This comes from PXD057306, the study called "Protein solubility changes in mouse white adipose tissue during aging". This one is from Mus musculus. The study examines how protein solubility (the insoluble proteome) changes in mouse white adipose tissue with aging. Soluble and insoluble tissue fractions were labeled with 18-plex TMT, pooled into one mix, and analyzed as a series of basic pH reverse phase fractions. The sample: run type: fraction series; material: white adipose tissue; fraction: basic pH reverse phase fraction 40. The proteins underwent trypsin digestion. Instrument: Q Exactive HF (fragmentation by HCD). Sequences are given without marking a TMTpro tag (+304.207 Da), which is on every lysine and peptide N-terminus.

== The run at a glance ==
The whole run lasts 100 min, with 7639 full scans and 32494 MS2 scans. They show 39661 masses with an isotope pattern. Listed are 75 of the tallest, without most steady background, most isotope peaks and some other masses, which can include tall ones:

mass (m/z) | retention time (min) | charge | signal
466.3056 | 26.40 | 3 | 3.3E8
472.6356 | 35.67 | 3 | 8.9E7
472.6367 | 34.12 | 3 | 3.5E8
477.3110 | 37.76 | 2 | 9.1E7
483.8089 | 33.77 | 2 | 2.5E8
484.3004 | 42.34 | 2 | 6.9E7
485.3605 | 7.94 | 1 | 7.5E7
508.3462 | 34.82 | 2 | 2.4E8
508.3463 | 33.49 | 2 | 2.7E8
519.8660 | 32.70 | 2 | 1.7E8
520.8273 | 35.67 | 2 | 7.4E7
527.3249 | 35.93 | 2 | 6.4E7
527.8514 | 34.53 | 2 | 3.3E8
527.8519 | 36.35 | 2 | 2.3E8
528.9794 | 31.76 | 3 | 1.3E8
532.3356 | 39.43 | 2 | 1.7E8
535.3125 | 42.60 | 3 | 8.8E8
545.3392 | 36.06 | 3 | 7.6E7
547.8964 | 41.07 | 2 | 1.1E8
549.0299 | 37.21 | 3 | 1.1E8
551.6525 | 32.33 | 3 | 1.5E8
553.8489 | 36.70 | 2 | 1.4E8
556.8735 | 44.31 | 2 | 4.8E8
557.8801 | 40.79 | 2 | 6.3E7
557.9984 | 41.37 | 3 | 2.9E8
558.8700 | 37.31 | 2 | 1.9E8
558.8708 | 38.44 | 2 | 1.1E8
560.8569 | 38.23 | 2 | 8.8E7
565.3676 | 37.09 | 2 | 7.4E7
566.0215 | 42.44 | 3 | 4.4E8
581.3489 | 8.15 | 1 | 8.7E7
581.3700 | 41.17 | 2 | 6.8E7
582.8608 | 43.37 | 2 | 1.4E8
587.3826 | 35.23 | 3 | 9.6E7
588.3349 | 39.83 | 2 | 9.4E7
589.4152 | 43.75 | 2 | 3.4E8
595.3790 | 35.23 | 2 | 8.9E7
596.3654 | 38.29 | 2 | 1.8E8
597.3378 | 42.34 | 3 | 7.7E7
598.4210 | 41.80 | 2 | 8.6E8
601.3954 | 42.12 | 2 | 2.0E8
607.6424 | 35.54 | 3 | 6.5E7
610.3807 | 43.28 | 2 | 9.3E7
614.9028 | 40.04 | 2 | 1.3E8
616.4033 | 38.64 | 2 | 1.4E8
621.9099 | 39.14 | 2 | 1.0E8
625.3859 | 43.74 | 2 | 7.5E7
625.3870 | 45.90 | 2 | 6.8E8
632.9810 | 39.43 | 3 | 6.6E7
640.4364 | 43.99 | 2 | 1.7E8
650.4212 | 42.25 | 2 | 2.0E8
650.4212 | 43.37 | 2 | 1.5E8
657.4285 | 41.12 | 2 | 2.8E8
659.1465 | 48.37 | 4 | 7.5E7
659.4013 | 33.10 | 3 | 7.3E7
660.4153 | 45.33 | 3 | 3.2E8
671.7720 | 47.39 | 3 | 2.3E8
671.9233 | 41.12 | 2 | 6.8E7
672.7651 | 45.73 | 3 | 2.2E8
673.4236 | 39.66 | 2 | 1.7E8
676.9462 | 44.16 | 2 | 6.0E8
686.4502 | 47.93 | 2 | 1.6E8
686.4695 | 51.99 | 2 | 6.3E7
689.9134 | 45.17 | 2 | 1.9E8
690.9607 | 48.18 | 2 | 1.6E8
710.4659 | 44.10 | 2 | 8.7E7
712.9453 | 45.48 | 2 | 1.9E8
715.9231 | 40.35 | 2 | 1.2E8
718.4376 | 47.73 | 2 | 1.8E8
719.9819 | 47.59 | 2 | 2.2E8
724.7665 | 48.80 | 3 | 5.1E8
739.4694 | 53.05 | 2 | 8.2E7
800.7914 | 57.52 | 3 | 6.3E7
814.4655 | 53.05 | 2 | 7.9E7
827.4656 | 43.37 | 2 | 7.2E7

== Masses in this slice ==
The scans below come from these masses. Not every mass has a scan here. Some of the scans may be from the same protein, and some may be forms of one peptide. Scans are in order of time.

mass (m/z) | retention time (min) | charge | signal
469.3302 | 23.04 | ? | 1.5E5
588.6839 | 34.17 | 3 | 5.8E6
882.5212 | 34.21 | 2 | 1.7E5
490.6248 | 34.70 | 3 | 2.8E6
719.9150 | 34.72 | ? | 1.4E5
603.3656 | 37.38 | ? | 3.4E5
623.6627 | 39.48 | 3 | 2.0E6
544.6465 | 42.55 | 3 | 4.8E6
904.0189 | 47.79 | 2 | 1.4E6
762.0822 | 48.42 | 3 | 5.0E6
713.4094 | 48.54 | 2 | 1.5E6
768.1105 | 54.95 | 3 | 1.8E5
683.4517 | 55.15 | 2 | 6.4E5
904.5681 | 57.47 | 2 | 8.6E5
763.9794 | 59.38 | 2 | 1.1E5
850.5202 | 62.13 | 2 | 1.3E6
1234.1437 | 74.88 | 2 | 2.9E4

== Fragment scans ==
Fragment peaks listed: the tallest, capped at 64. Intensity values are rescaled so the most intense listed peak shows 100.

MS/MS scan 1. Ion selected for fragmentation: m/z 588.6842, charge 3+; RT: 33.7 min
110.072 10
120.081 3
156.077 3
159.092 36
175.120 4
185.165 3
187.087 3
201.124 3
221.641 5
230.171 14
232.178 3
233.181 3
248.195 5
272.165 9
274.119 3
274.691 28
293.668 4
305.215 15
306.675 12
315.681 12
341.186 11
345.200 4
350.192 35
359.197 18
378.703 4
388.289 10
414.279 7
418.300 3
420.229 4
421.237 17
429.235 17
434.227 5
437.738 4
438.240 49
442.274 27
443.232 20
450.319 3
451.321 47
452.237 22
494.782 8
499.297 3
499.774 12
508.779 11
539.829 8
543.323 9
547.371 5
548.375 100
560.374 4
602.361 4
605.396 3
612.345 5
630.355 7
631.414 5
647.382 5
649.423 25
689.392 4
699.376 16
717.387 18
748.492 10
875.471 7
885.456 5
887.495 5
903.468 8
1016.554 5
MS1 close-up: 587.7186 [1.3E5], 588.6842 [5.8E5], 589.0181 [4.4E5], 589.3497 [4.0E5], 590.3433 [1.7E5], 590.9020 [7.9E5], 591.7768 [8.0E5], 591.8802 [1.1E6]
Candidates:
* HTSSWLVTPK, 99%
Protein: Murinoglobulin-1 (Mug1, P28665) (or a close relative)
Identified fragments:
- Imm-H, 110.072
- Imm-W, 159.092
- internal VT, 201.124
- b1++, 221.641
- b2++, 272.165
- internal SW, 274.119
- y2++, 274.691
- tag ion, 305.215
- b3-H2O++, 306.675
- b3++, 315.681
- b4-H2O++, 350.192
- b4++, 359.197
- a1+, 414.279
- b1+, 442.274
- b5-H2O++, 443.232
- y1+, 451.321
- b5++, 452.237
- b6-H2O++, 499.774
- b6++, 508.779
- b2+, 543.323
- y2+, 548.375
- a3+, 602.361
- b3-H2O+, 612.345
- b3+, 630.355
- y3-H2O+, 631.414
- y3+, 649.423
- a4+, 689.392
- b4-H2O+, 699.376
- b4+, 717.387
- y4+, 748.492
- a5+, 875.471
- b5-H2O+, 885.456
- b5+, 903.468
- b6+, 1016.554

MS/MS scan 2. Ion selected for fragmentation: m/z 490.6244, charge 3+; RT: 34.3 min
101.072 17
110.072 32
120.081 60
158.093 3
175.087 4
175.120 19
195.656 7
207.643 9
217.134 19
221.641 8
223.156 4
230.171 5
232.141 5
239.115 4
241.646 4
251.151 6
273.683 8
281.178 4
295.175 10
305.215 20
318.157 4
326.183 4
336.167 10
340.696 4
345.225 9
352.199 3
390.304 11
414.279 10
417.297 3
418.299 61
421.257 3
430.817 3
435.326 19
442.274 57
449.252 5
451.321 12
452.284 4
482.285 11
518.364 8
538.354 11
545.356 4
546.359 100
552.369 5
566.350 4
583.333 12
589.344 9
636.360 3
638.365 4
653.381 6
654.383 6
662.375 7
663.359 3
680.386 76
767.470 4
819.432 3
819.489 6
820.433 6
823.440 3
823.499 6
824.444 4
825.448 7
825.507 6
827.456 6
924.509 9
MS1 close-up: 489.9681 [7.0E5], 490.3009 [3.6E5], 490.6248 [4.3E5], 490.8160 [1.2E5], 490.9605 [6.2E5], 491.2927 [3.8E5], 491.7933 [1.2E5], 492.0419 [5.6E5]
Candidates:
* LQPFPTHIGR, 99%
Protein: ARF GTPase-activating protein GIT2 (Git2, Q9JLQ2)
Identified fragments:
- Imm-Q, 101.072
- Imm-H, 110.072
- Imm-F, 120.081
- y1-NH3+, 158.093
- y1+, 175.120
- internal HI-CO, 223.156
- y2+, 232.141
- internal TH, 239.115
- y4++, 241.646
- internal HI, 251.151
- tag ion, 305.215
- internal PTH-H2O, 318.157
- internal PTH, 336.167
- y6++, 340.696
- y3+, 345.225
- internal THI, 352.199
- a1+, 390.304
- b1+, 418.299
- internal PTHI, 449.252
- y4+, 482.285
- a2+, 518.364
- b2+, 546.359
- y5+, 583.333
- y6-H2O+, 662.375
- y6-NH3+, 663.359
- y6+, 680.386
- y7+, 827.456
- y8+, 924.509

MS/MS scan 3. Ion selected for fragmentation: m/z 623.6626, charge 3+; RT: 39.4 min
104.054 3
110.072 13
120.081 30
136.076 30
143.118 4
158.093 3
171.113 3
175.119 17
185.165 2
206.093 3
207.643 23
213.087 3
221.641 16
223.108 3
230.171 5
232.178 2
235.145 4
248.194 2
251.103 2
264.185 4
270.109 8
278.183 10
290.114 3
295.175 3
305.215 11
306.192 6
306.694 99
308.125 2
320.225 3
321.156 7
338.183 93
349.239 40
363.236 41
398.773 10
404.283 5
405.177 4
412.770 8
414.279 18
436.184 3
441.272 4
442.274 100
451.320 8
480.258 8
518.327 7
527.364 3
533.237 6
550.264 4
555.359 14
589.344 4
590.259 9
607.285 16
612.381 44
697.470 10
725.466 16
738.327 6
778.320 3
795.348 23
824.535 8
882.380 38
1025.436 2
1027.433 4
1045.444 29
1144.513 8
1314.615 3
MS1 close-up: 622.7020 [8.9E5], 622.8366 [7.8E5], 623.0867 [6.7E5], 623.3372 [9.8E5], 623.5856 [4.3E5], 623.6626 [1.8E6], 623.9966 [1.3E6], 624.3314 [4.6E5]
Candidates:
* HIGLVYSGMGPDYR, 99%
Protein: Proteasome subunit alpha type-2 (Psma2, P49722)
Identified fragments:
- Imm-M, 104.054
- Imm-H, 110.072
- Imm-Y, 136.076
- internal IG-CO, 143.118
- y1-NH3+, 158.093
- internal IG, 171.113
- y1+, 175.119
- internal PD, 213.087
- b1++, 221.641
- internal YS-CO, 223.108
- internal YS, 251.103
- internal GPD, 270.109
- b2++, 278.183
- internal YSG-H2O, 290.114
- tag ion, 305.215
- b3++, 306.694
- internal YSG, 308.125
- y2-NH3+, 321.156
- y2+, 338.183
- b4++, 363.236
- b5++, 412.770
- a1+, 414.279
- y3-NH3+, 436.184
- b1+, 442.274
- a2+, 527.364
- y4-NH3+, 533.237
- y4+, 550.264
- b2+, 555.359
- y5-NH3+, 590.259
- y5+, 607.285
- b3+, 612.381
- a4+, 697.470
- b4+, 725.466
- y6+, 738.327
- y7-NH3+, 778.320
- y7+, 795.348
- b5+, 824.535
- y8+, 882.380
- y9-H2O+, 1027.433
- y9+, 1045.444
- y10+, 1144.513
- y12+, 1314.615

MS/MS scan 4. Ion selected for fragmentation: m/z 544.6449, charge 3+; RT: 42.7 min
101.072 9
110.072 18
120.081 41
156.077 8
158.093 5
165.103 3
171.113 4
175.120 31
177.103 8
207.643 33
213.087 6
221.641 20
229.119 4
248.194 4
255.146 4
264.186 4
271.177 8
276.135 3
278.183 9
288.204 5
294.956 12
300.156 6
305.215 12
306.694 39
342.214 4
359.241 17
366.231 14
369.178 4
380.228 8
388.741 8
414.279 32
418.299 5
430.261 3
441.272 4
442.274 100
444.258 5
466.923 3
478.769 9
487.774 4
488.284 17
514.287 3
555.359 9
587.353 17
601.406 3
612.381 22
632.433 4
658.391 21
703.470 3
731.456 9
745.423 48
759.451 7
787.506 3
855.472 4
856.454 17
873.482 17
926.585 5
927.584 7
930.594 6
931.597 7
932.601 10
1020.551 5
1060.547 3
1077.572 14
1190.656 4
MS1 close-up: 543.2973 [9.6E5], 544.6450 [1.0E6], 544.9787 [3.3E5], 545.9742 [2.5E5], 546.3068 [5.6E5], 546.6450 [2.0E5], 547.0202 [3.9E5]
Candidates:
* HLGFQSAVEALR, 99%
Protein: Ketohexokinase (Khk, E9Q1Q9)
Identified fragments:
- Imm-Q, 101.072
- Imm-H, 110.072
- Imm-F, 120.081
- y1-NH3+, 158.093
- internal LG, 171.113
- y1+, 175.120
- b1++, 221.641
- internal VE, 229.119
- y2-NH3+, 271.177
- internal FQ, 276.135
- b2++, 278.183
- y2+, 288.204
- internal AVE, 300.156
- tag ion, 305.215
- b3++, 306.694
- y3-NH3+, 342.214
- y3+, 359.241
- b4++, 380.228
- a1+, 414.279
- b1+, 442.274
- b5++, 444.258
- b6-H2O++, 478.769
- b6++, 487.774
- y4+, 488.284
- b7-H2O++, 514.287
- b2+, 555.359
- y5+, 587.353
- b3+, 612.381
- y6+, 658.391
- a4+, 731.456
- y7+, 745.423
- b4+, 759.451
- y8-H2O+, 855.472
- y8-NH3+, 856.454
- y8+, 873.482
- y9+, 1020.551
- y10-NH3+, 1060.547
- y10+, 1077.572
- y11+, 1190.656

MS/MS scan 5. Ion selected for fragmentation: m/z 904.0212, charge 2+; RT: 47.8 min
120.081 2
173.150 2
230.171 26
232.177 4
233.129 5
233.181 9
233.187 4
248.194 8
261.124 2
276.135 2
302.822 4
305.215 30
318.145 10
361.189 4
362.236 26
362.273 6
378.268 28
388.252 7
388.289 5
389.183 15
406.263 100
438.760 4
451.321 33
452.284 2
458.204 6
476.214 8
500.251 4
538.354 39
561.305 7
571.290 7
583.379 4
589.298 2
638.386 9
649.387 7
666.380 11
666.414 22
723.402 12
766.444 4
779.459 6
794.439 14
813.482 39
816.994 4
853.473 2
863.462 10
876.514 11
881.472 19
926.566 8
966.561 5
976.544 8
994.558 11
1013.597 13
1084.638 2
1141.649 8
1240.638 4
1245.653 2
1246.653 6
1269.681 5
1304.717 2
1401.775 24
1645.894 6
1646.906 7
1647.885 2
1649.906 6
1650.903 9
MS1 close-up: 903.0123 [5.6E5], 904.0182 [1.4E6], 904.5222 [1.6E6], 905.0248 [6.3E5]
Candidates:
* TPYGASIFQSK, 99%
Protein: Transducin-like enhancer protein 3 (Tle3, Q08122) (or a close relative)
Identified fragments:
- Imm-F, 120.081
- internal PY-CO, 233.129
- internal PY, 261.124
- internal FQ, 276.135
- tag ion, 305.215
- internal PYG, 318.145
- a1+, 378.268
- internal PYGA, 389.183
- b1+, 406.263
- y1+, 451.321
- internal PYGAS, 476.214
- y2+, 538.354
- internal PYGASI, 589.298
- a3+, 638.386
- y3-NH3+, 649.387
- b3+, 666.380
- y3+, 666.414
- b4+, 723.402
- a5+, 766.444
- b5+, 794.439
- y4+, 813.482
- a6+, 853.473
- b6-H2O+, 863.462
- b6+, 881.472
- y5+, 926.566
- a7+, 966.561
- b7-H2O+, 976.544
- b7+, 994.558
- y6+, 1013.597
- y7+, 1084.638
- y8+, 1141.649
- b9+, 1269.681
- y9+, 1304.717
- y10+, 1401.775

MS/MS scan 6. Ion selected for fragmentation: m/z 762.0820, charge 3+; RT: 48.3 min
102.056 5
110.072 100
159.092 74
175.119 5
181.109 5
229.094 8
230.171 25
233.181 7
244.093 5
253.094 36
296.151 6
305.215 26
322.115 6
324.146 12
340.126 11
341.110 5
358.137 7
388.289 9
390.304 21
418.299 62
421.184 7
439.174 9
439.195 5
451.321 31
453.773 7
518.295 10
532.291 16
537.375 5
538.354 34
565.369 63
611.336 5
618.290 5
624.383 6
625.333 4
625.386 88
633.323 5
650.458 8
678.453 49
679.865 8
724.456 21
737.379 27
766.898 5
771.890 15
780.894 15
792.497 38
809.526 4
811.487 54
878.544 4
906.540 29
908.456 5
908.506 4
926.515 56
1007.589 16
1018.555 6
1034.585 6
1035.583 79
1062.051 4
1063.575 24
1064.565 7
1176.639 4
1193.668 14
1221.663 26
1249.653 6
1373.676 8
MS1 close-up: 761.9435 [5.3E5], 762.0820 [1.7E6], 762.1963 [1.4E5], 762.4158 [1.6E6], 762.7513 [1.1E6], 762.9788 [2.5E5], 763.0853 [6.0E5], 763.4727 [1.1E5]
Candidates:
* IFINNEWHDSVSSK, 99%
Protein: Aldehyde dehydrogenase, cytosolic 1 (Aldh1a7, O35945)
Identified fragments:
- Imm-E, 102.056
- Imm-H, 110.072
- Imm-W, 159.092
- internal NN, 229.094
- internal NE, 244.093
- internal HD, 253.094
- internal WH-CO, 296.151
- tag ion, 305.215
- internal HDS-H2O, 322.115
- internal WH, 324.146
- internal HDS, 340.126
- internal NNE, 358.137
- a1+, 390.304
- b1+, 418.299
- internal WHD, 439.174
- internal HDSV, 439.195
- y1+, 451.321
- y7++, 532.291
- a2+, 537.375
- y2+, 538.354
- b2+, 565.369
- y8++, 625.333
- y3+, 625.386
- a3+, 650.458
- b3+, 678.453
- b8++, 679.865
- y4+, 724.456
- b9++, 737.379
- b10-H2O++, 771.890
- b10++, 780.894
- b4+, 792.497
- y5+, 811.487
- a5+, 878.544
- b5+, 906.540
- b13-H2O++, 908.456
- y6-H2O+, 908.506
- y6+, 926.515
- a6+, 1007.589
- b6-NH3+, 1018.555
- b6+, 1035.583
- y7+, 1063.575
- a7+, 1193.668
- b7+, 1221.663
- y8+, 1249.653

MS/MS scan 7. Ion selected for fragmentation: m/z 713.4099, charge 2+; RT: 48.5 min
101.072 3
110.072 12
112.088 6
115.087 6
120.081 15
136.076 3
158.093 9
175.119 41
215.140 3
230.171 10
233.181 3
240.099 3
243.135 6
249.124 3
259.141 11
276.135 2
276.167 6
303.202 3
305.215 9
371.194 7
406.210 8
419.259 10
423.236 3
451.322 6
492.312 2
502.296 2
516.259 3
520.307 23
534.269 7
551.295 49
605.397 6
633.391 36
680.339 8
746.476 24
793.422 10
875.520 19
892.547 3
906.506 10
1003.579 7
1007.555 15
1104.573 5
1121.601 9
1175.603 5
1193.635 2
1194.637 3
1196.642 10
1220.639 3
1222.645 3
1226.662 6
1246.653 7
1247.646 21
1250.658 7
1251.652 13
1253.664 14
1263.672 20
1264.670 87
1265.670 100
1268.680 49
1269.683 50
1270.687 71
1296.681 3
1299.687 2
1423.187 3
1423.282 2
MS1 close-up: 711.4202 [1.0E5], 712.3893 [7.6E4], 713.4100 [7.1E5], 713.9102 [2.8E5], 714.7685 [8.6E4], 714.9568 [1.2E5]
Candidates:
* NTILEQFTR, 99%
Protein: Interferon-induced helicase C domain-containing protein 1 (Ifih1, Q8R5F7)
Identified fragments:
- Imm-Q, 101.072
- Imm-R-NH3, 112.088
- Imm-F, 120.081
- y1-NH3+, 158.093
- y1+, 175.119
- y2-NH3+, 259.141
- y2+, 276.167
- tag ion, 305.215
- internal LEQ, 371.194
- y3-NH3+, 406.210
- b1+, 419.259
- y3+, 423.236
- a2+, 492.312
- b2-H2O+, 502.296
- b2+, 520.307
- y4-NH3+, 534.269
- y4+, 551.295
- a3+, 605.397
- b3+, 633.391
- y5+, 680.339
- b4+, 746.476
- y6+, 793.422
- b5+, 875.520
- y7+, 906.506
- b6+, 1003.579
- y8+, 1007.555

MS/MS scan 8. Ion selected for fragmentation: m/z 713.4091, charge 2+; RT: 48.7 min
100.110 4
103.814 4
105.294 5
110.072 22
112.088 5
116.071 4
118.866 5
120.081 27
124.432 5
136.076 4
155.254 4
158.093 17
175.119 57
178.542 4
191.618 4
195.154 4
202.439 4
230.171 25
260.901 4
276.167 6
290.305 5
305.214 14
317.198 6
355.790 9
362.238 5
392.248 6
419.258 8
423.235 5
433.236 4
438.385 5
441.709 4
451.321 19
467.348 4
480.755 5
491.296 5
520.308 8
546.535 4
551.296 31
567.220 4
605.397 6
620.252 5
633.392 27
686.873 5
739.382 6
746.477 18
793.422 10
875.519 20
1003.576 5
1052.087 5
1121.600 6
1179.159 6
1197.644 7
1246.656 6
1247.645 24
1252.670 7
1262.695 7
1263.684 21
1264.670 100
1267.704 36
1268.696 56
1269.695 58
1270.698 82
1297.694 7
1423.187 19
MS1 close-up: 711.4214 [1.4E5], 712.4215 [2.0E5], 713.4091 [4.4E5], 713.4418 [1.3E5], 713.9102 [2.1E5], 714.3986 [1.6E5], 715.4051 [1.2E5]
Same precursor as scan 7 and at about the same time. The peaks in common include that scan's b4+, b5+, b6+, y1+, y2+, y3+, y4+ and y6+.
Candidates:
* NTILEQFTR, 99%
Protein: Interferon-induced helicase C domain-containing protein 1 (Ifih1, Q8R5F7)
Identified fragments:
- Imm-R-NH3, 112.088
- Imm-F, 120.081
- y1-NH3+, 158.093
- y1+, 175.119
- y2+, 276.167
- tag ion, 305.214
- b1+, 419.258
- y3+, 423.235
- b2+, 520.308
- y4+, 551.296
- a3+, 605.397
- b3+, 633.392
- b4+, 746.477
- y6+, 793.422
- b5+, 875.519
- b6+, 1003.576

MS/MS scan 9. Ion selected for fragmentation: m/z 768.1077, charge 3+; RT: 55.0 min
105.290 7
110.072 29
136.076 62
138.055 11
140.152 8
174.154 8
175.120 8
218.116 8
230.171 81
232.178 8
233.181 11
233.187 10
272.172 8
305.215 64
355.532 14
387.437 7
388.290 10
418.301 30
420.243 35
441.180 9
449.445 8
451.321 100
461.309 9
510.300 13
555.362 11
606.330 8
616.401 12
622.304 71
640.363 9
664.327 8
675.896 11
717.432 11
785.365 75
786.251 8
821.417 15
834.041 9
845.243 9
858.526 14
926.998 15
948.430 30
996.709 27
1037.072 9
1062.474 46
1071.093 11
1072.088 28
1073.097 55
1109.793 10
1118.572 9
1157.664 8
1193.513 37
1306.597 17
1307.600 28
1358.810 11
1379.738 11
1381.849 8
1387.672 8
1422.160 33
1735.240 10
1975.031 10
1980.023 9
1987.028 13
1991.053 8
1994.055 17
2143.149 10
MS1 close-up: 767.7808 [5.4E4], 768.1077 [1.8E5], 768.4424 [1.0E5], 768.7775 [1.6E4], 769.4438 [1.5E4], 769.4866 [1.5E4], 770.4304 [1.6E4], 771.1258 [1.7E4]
Candidates:
* DSDYYNMLLKK, 99%
Protein: AP-2 complex subunit beta (Ap2b1, Q9DBG3)
Identified fragments:
- Imm-Y, 136.076
- tag ion, 305.215
- b1+, 420.243
- internal YYN, 441.180
- y1+, 451.321
- b3+, 622.304
- b4+, 785.365
- b5+, 948.430
- y3+, 996.709
- b6+, 1062.474
- y4+, 1109.793
- b7+, 1193.513
- b8+, 1306.597

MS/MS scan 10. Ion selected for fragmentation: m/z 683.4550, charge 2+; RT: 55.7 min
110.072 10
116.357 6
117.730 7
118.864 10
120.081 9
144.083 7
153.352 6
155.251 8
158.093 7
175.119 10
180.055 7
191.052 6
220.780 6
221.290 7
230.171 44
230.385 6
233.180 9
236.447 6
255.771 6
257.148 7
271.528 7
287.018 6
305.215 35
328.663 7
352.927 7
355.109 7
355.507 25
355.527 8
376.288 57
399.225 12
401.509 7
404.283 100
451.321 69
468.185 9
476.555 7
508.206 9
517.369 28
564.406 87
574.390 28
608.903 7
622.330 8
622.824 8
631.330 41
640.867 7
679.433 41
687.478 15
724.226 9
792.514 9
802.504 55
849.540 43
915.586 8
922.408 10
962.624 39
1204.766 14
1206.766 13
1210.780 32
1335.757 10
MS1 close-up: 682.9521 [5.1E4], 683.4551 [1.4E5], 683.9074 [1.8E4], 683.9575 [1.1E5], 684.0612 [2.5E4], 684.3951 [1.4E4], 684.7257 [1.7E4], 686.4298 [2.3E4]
Candidates:
* VIGIDLK, 99%
Protein: Ferroptosis suppressor protein 1 (Aifm2, Q8BUE4)
Identified fragments:
- tag ion, 305.215
- a1+, 376.288
- internal IGID, 399.225
- b1+, 404.283
- y1+, 451.321
- b2+, 517.369
- y2+, 564.406
- b3+, 574.390
- y3+, 679.433
- b4+, 687.478
- y4+, 792.514
- b5+, 802.504
- y5+, 849.540
- b6+, 915.586
- y6+, 962.624

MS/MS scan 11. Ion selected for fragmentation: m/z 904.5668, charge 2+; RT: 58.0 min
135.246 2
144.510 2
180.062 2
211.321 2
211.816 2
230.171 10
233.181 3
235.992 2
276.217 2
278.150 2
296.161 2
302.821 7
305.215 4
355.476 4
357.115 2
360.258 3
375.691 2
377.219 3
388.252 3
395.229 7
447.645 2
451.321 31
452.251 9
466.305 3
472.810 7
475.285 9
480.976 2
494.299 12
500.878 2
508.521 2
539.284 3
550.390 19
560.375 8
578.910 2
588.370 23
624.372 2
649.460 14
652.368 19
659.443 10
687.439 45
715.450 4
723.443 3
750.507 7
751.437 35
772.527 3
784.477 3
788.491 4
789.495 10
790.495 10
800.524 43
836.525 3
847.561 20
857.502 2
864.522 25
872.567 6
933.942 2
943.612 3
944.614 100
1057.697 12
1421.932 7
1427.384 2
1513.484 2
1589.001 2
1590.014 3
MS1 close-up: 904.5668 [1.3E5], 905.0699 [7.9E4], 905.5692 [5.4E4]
Candidates:
* M[Oxidation]SLVLPPTVVK, 99%
Protein: Murinoglobulin-1 (Mug1, P28665) (or a close relative)
Identified fragments:
- internal PPT-H2O, 278.150
- internal PPT, 296.161
- tag ion, 305.215
- internal PPTV, 395.229
- y1+, 451.321
- b1+, 452.251
- y6++, 472.810
- b2-CH4SO+, 475.285
- internal PPTVV, 494.299
- b2+, 539.284
- y2+, 550.390
- b3-CH4SO+, 588.370
- a3+, 624.372
- y3+, 649.460
- b3+, 652.368
- b4-CH4SO+, 687.439
- a4+, 723.443
- y4+, 750.507
- b4+, 751.437
- b5-CH4SO+, 800.524
- a5+, 836.525
- y5+, 847.561
- b5+, 864.522
- precursor-CH4SO++, 872.567
- y6+, 944.614
- y7+, 1057.697

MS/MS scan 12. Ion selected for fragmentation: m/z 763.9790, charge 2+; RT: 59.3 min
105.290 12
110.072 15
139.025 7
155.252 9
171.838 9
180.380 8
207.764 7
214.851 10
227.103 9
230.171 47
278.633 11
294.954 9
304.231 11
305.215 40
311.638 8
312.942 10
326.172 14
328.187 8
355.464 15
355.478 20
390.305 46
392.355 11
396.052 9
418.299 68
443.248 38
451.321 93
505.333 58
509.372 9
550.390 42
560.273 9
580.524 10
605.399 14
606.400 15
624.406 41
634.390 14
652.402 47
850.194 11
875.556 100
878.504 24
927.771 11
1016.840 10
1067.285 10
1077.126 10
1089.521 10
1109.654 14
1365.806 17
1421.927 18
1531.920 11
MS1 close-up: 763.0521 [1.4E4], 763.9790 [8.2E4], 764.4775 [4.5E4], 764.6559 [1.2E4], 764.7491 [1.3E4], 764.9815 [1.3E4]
Candidates:
* ISFPEVVK, 98%
Protein: Interferon-induced helicase C domain-containing protein 1 (Ifih1, Q8R5F7)
Identified fragments:
- internal PE, 227.103
- tag ion, 305.215
- internal PEV, 326.172
- internal EVV, 328.187
- a1+, 390.305
- b1+, 418.299
- y1+, 451.321
- b2+, 505.333
- y2+, 550.390
- a3+, 624.406
- b3-H2O+, 634.390
- b3+, 652.402
- y5+, 875.556
- b5+, 878.504
- y7+, 1109.654

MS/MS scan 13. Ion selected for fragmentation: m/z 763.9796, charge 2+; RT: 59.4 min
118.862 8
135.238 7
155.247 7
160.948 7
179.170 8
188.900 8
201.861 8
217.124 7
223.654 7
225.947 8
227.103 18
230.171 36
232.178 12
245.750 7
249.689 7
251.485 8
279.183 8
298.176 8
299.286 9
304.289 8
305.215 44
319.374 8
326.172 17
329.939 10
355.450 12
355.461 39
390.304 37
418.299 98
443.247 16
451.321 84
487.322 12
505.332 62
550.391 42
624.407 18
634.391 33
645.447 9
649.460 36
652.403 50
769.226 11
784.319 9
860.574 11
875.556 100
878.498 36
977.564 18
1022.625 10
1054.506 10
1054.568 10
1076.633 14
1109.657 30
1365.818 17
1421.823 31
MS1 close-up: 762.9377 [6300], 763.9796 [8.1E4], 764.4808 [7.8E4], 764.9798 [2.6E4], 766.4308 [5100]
The same precursor as scan 12 and at about the same time. Shared peaks include that scan's b1+, b2+, b3+, b5+, y1+, y2+, y5+ and y7+.
Candidates:
* ISFPEVVK, 99%
Protein: Interferon-induced helicase C domain-containing protein 1 (Ifih1, Q8R5F7)
Identified fragments:
- internal PE, 227.103
- tag ion, 305.215
- internal PEV, 326.172
- a1+, 390.304
- b1+, 418.299
- y1+, 451.321
- b2-H2O+, 487.322
- b2+, 505.332
- y2+, 550.391
- a3+, 624.407
- b3-H2O+, 634.391
- y3+, 649.460
- b3+, 652.403
- y5+, 875.556
- b5+, 878.498
- b6+, 977.564
- y6+, 1022.625
- b7+, 1076.633
- y7+, 1109.657

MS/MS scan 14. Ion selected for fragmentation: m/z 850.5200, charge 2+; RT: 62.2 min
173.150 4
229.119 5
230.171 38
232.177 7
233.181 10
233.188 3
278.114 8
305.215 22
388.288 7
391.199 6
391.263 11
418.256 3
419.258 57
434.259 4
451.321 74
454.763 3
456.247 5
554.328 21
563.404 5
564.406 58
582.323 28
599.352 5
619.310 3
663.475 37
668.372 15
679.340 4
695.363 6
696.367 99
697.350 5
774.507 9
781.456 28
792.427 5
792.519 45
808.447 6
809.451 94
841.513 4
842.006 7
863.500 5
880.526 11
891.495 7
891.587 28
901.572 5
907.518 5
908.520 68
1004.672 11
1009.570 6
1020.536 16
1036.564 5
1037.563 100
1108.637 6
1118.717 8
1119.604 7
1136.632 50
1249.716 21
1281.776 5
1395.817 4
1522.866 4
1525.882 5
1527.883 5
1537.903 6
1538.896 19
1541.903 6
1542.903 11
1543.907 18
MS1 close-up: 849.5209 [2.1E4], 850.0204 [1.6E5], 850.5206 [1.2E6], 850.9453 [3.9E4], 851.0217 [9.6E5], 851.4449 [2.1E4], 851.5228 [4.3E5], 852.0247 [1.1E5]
Candidates:
* NYNLVEVLK, 99%
Protein: Heparin cofactor 2 (Serpind1, P49182)
Identified fragments:
- internal VE, 229.119
- internal YN, 278.114
- tag ion, 305.215
- internal YNL, 391.199
- a1+, 391.263
- b1+, 419.258
- y1+, 451.321
- internal NLVE, 456.247
- a2+, 554.328
- y2+, 564.406
- b2+, 582.323
- y3+, 663.475
- a3+, 668.372
- b3-NH3+, 679.340
- b3+, 696.367
- y4-H2O+, 774.507
- a4+, 781.456
- b4-NH3+, 792.427
- y4+, 792.519
- b4+, 809.451
- precursor-H2O++, 841.513
- precursor-NH3++, 842.006
- a5+, 880.526
- b5-NH3+, 891.495
- y5+, 891.587
- b5+, 908.520
- y6+, 1004.672
- a6+, 1009.570
- b6-NH3+, 1020.536
- b6+, 1037.563
- a7+, 1108.637
- y7+, 1118.717
- b7-NH3+, 1119.604
- b7+, 1136.632
- b8+, 1249.716
- y8+, 1281.776

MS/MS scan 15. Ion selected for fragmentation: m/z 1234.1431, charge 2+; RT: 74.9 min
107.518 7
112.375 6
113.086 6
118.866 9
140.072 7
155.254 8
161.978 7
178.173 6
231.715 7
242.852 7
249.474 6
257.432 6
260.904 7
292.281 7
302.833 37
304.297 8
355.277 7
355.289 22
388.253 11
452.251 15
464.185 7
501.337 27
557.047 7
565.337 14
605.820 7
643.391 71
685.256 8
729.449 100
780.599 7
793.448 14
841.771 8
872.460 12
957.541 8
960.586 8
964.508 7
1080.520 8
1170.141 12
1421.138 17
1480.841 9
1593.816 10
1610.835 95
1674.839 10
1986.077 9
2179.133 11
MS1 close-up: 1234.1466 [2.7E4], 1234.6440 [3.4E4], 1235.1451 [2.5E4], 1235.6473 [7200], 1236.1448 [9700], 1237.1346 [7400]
Candidates:
* M[Oxidation]LLDPM[Oxidation]GGIVMTNDGNAILR, 60%
* M[Oxidation]LLDPMGGIVM[Oxidation]TNDGNAILR, 30%
The peaks do not settle the modification site.
Protein: T-complex protein 1 subunit gamma (Cct3, P80318)
Identified fragments for the first candidate:
- b1+, 452.251
- b2-CH4SO+, 501.337
- b2+, 565.337
- y6+, 643.391
- b4-CH4SO+, 729.449
- b4+, 793.448
- y8+, 872.460
- y16-CH4SO+, 1610.835
- y16+, 1674.839

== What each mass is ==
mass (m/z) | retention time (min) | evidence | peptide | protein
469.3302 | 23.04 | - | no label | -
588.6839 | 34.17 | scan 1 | HTSSWLVTPK | Mug1 (or a close relative)
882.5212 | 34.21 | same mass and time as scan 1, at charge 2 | HTSSWLVTPK | Mug1 (or a close relative)
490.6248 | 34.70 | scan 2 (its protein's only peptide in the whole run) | LQPFPTHIGR | Git2 (rests on one peptide)
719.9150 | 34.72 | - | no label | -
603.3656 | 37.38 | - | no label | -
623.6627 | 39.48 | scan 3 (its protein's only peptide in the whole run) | HIGLVYSGMGPDYR | Psma2 (rests on one peptide)
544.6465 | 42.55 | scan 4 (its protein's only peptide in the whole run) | HLGFQSAVEALR | Khk (rests on one peptide)
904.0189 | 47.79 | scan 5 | TPYGASIFQSK | Tle3 (or a close relative)
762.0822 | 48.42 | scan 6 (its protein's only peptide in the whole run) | IFINNEWHDSVSSK | Aldh1a7 (rests on one peptide)
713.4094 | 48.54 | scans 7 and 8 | NTILEQFTR | Ifih1
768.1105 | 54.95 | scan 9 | DSDYYNMLLKK | Ap2b1
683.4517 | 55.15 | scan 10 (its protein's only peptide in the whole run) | VIGIDLK | Aifm2 (rests on one peptide)
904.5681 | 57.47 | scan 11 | M[Oxidation]SLVLPPTVVK | Mug1 (or a close relative)
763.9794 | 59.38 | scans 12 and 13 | ISFPEVVK | Ifih1
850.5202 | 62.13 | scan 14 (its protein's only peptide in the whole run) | NYNLVEVLK | Serpind1 (rests on one peptide)
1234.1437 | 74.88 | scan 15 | M[Oxidation]LLDPM[Oxidation]GGIVMTNDGNAILR (site uncertain) | Cct3

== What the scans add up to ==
- Scans 1 and 11: 2 peptides of Murinoglobulin-1 (Mug1, P28665). These scans cover residues 856-865 and 933-943 of its 1476 residues. Each could also come from a close relative.
- Scans 7, 8, 12 and 13: 2 peptides of Interferon-induced helicase C domain-containing protein 1 (Ifih1, Q8R5F7). These scans cover residues 399-406 and 706-714 of its 1025 residues.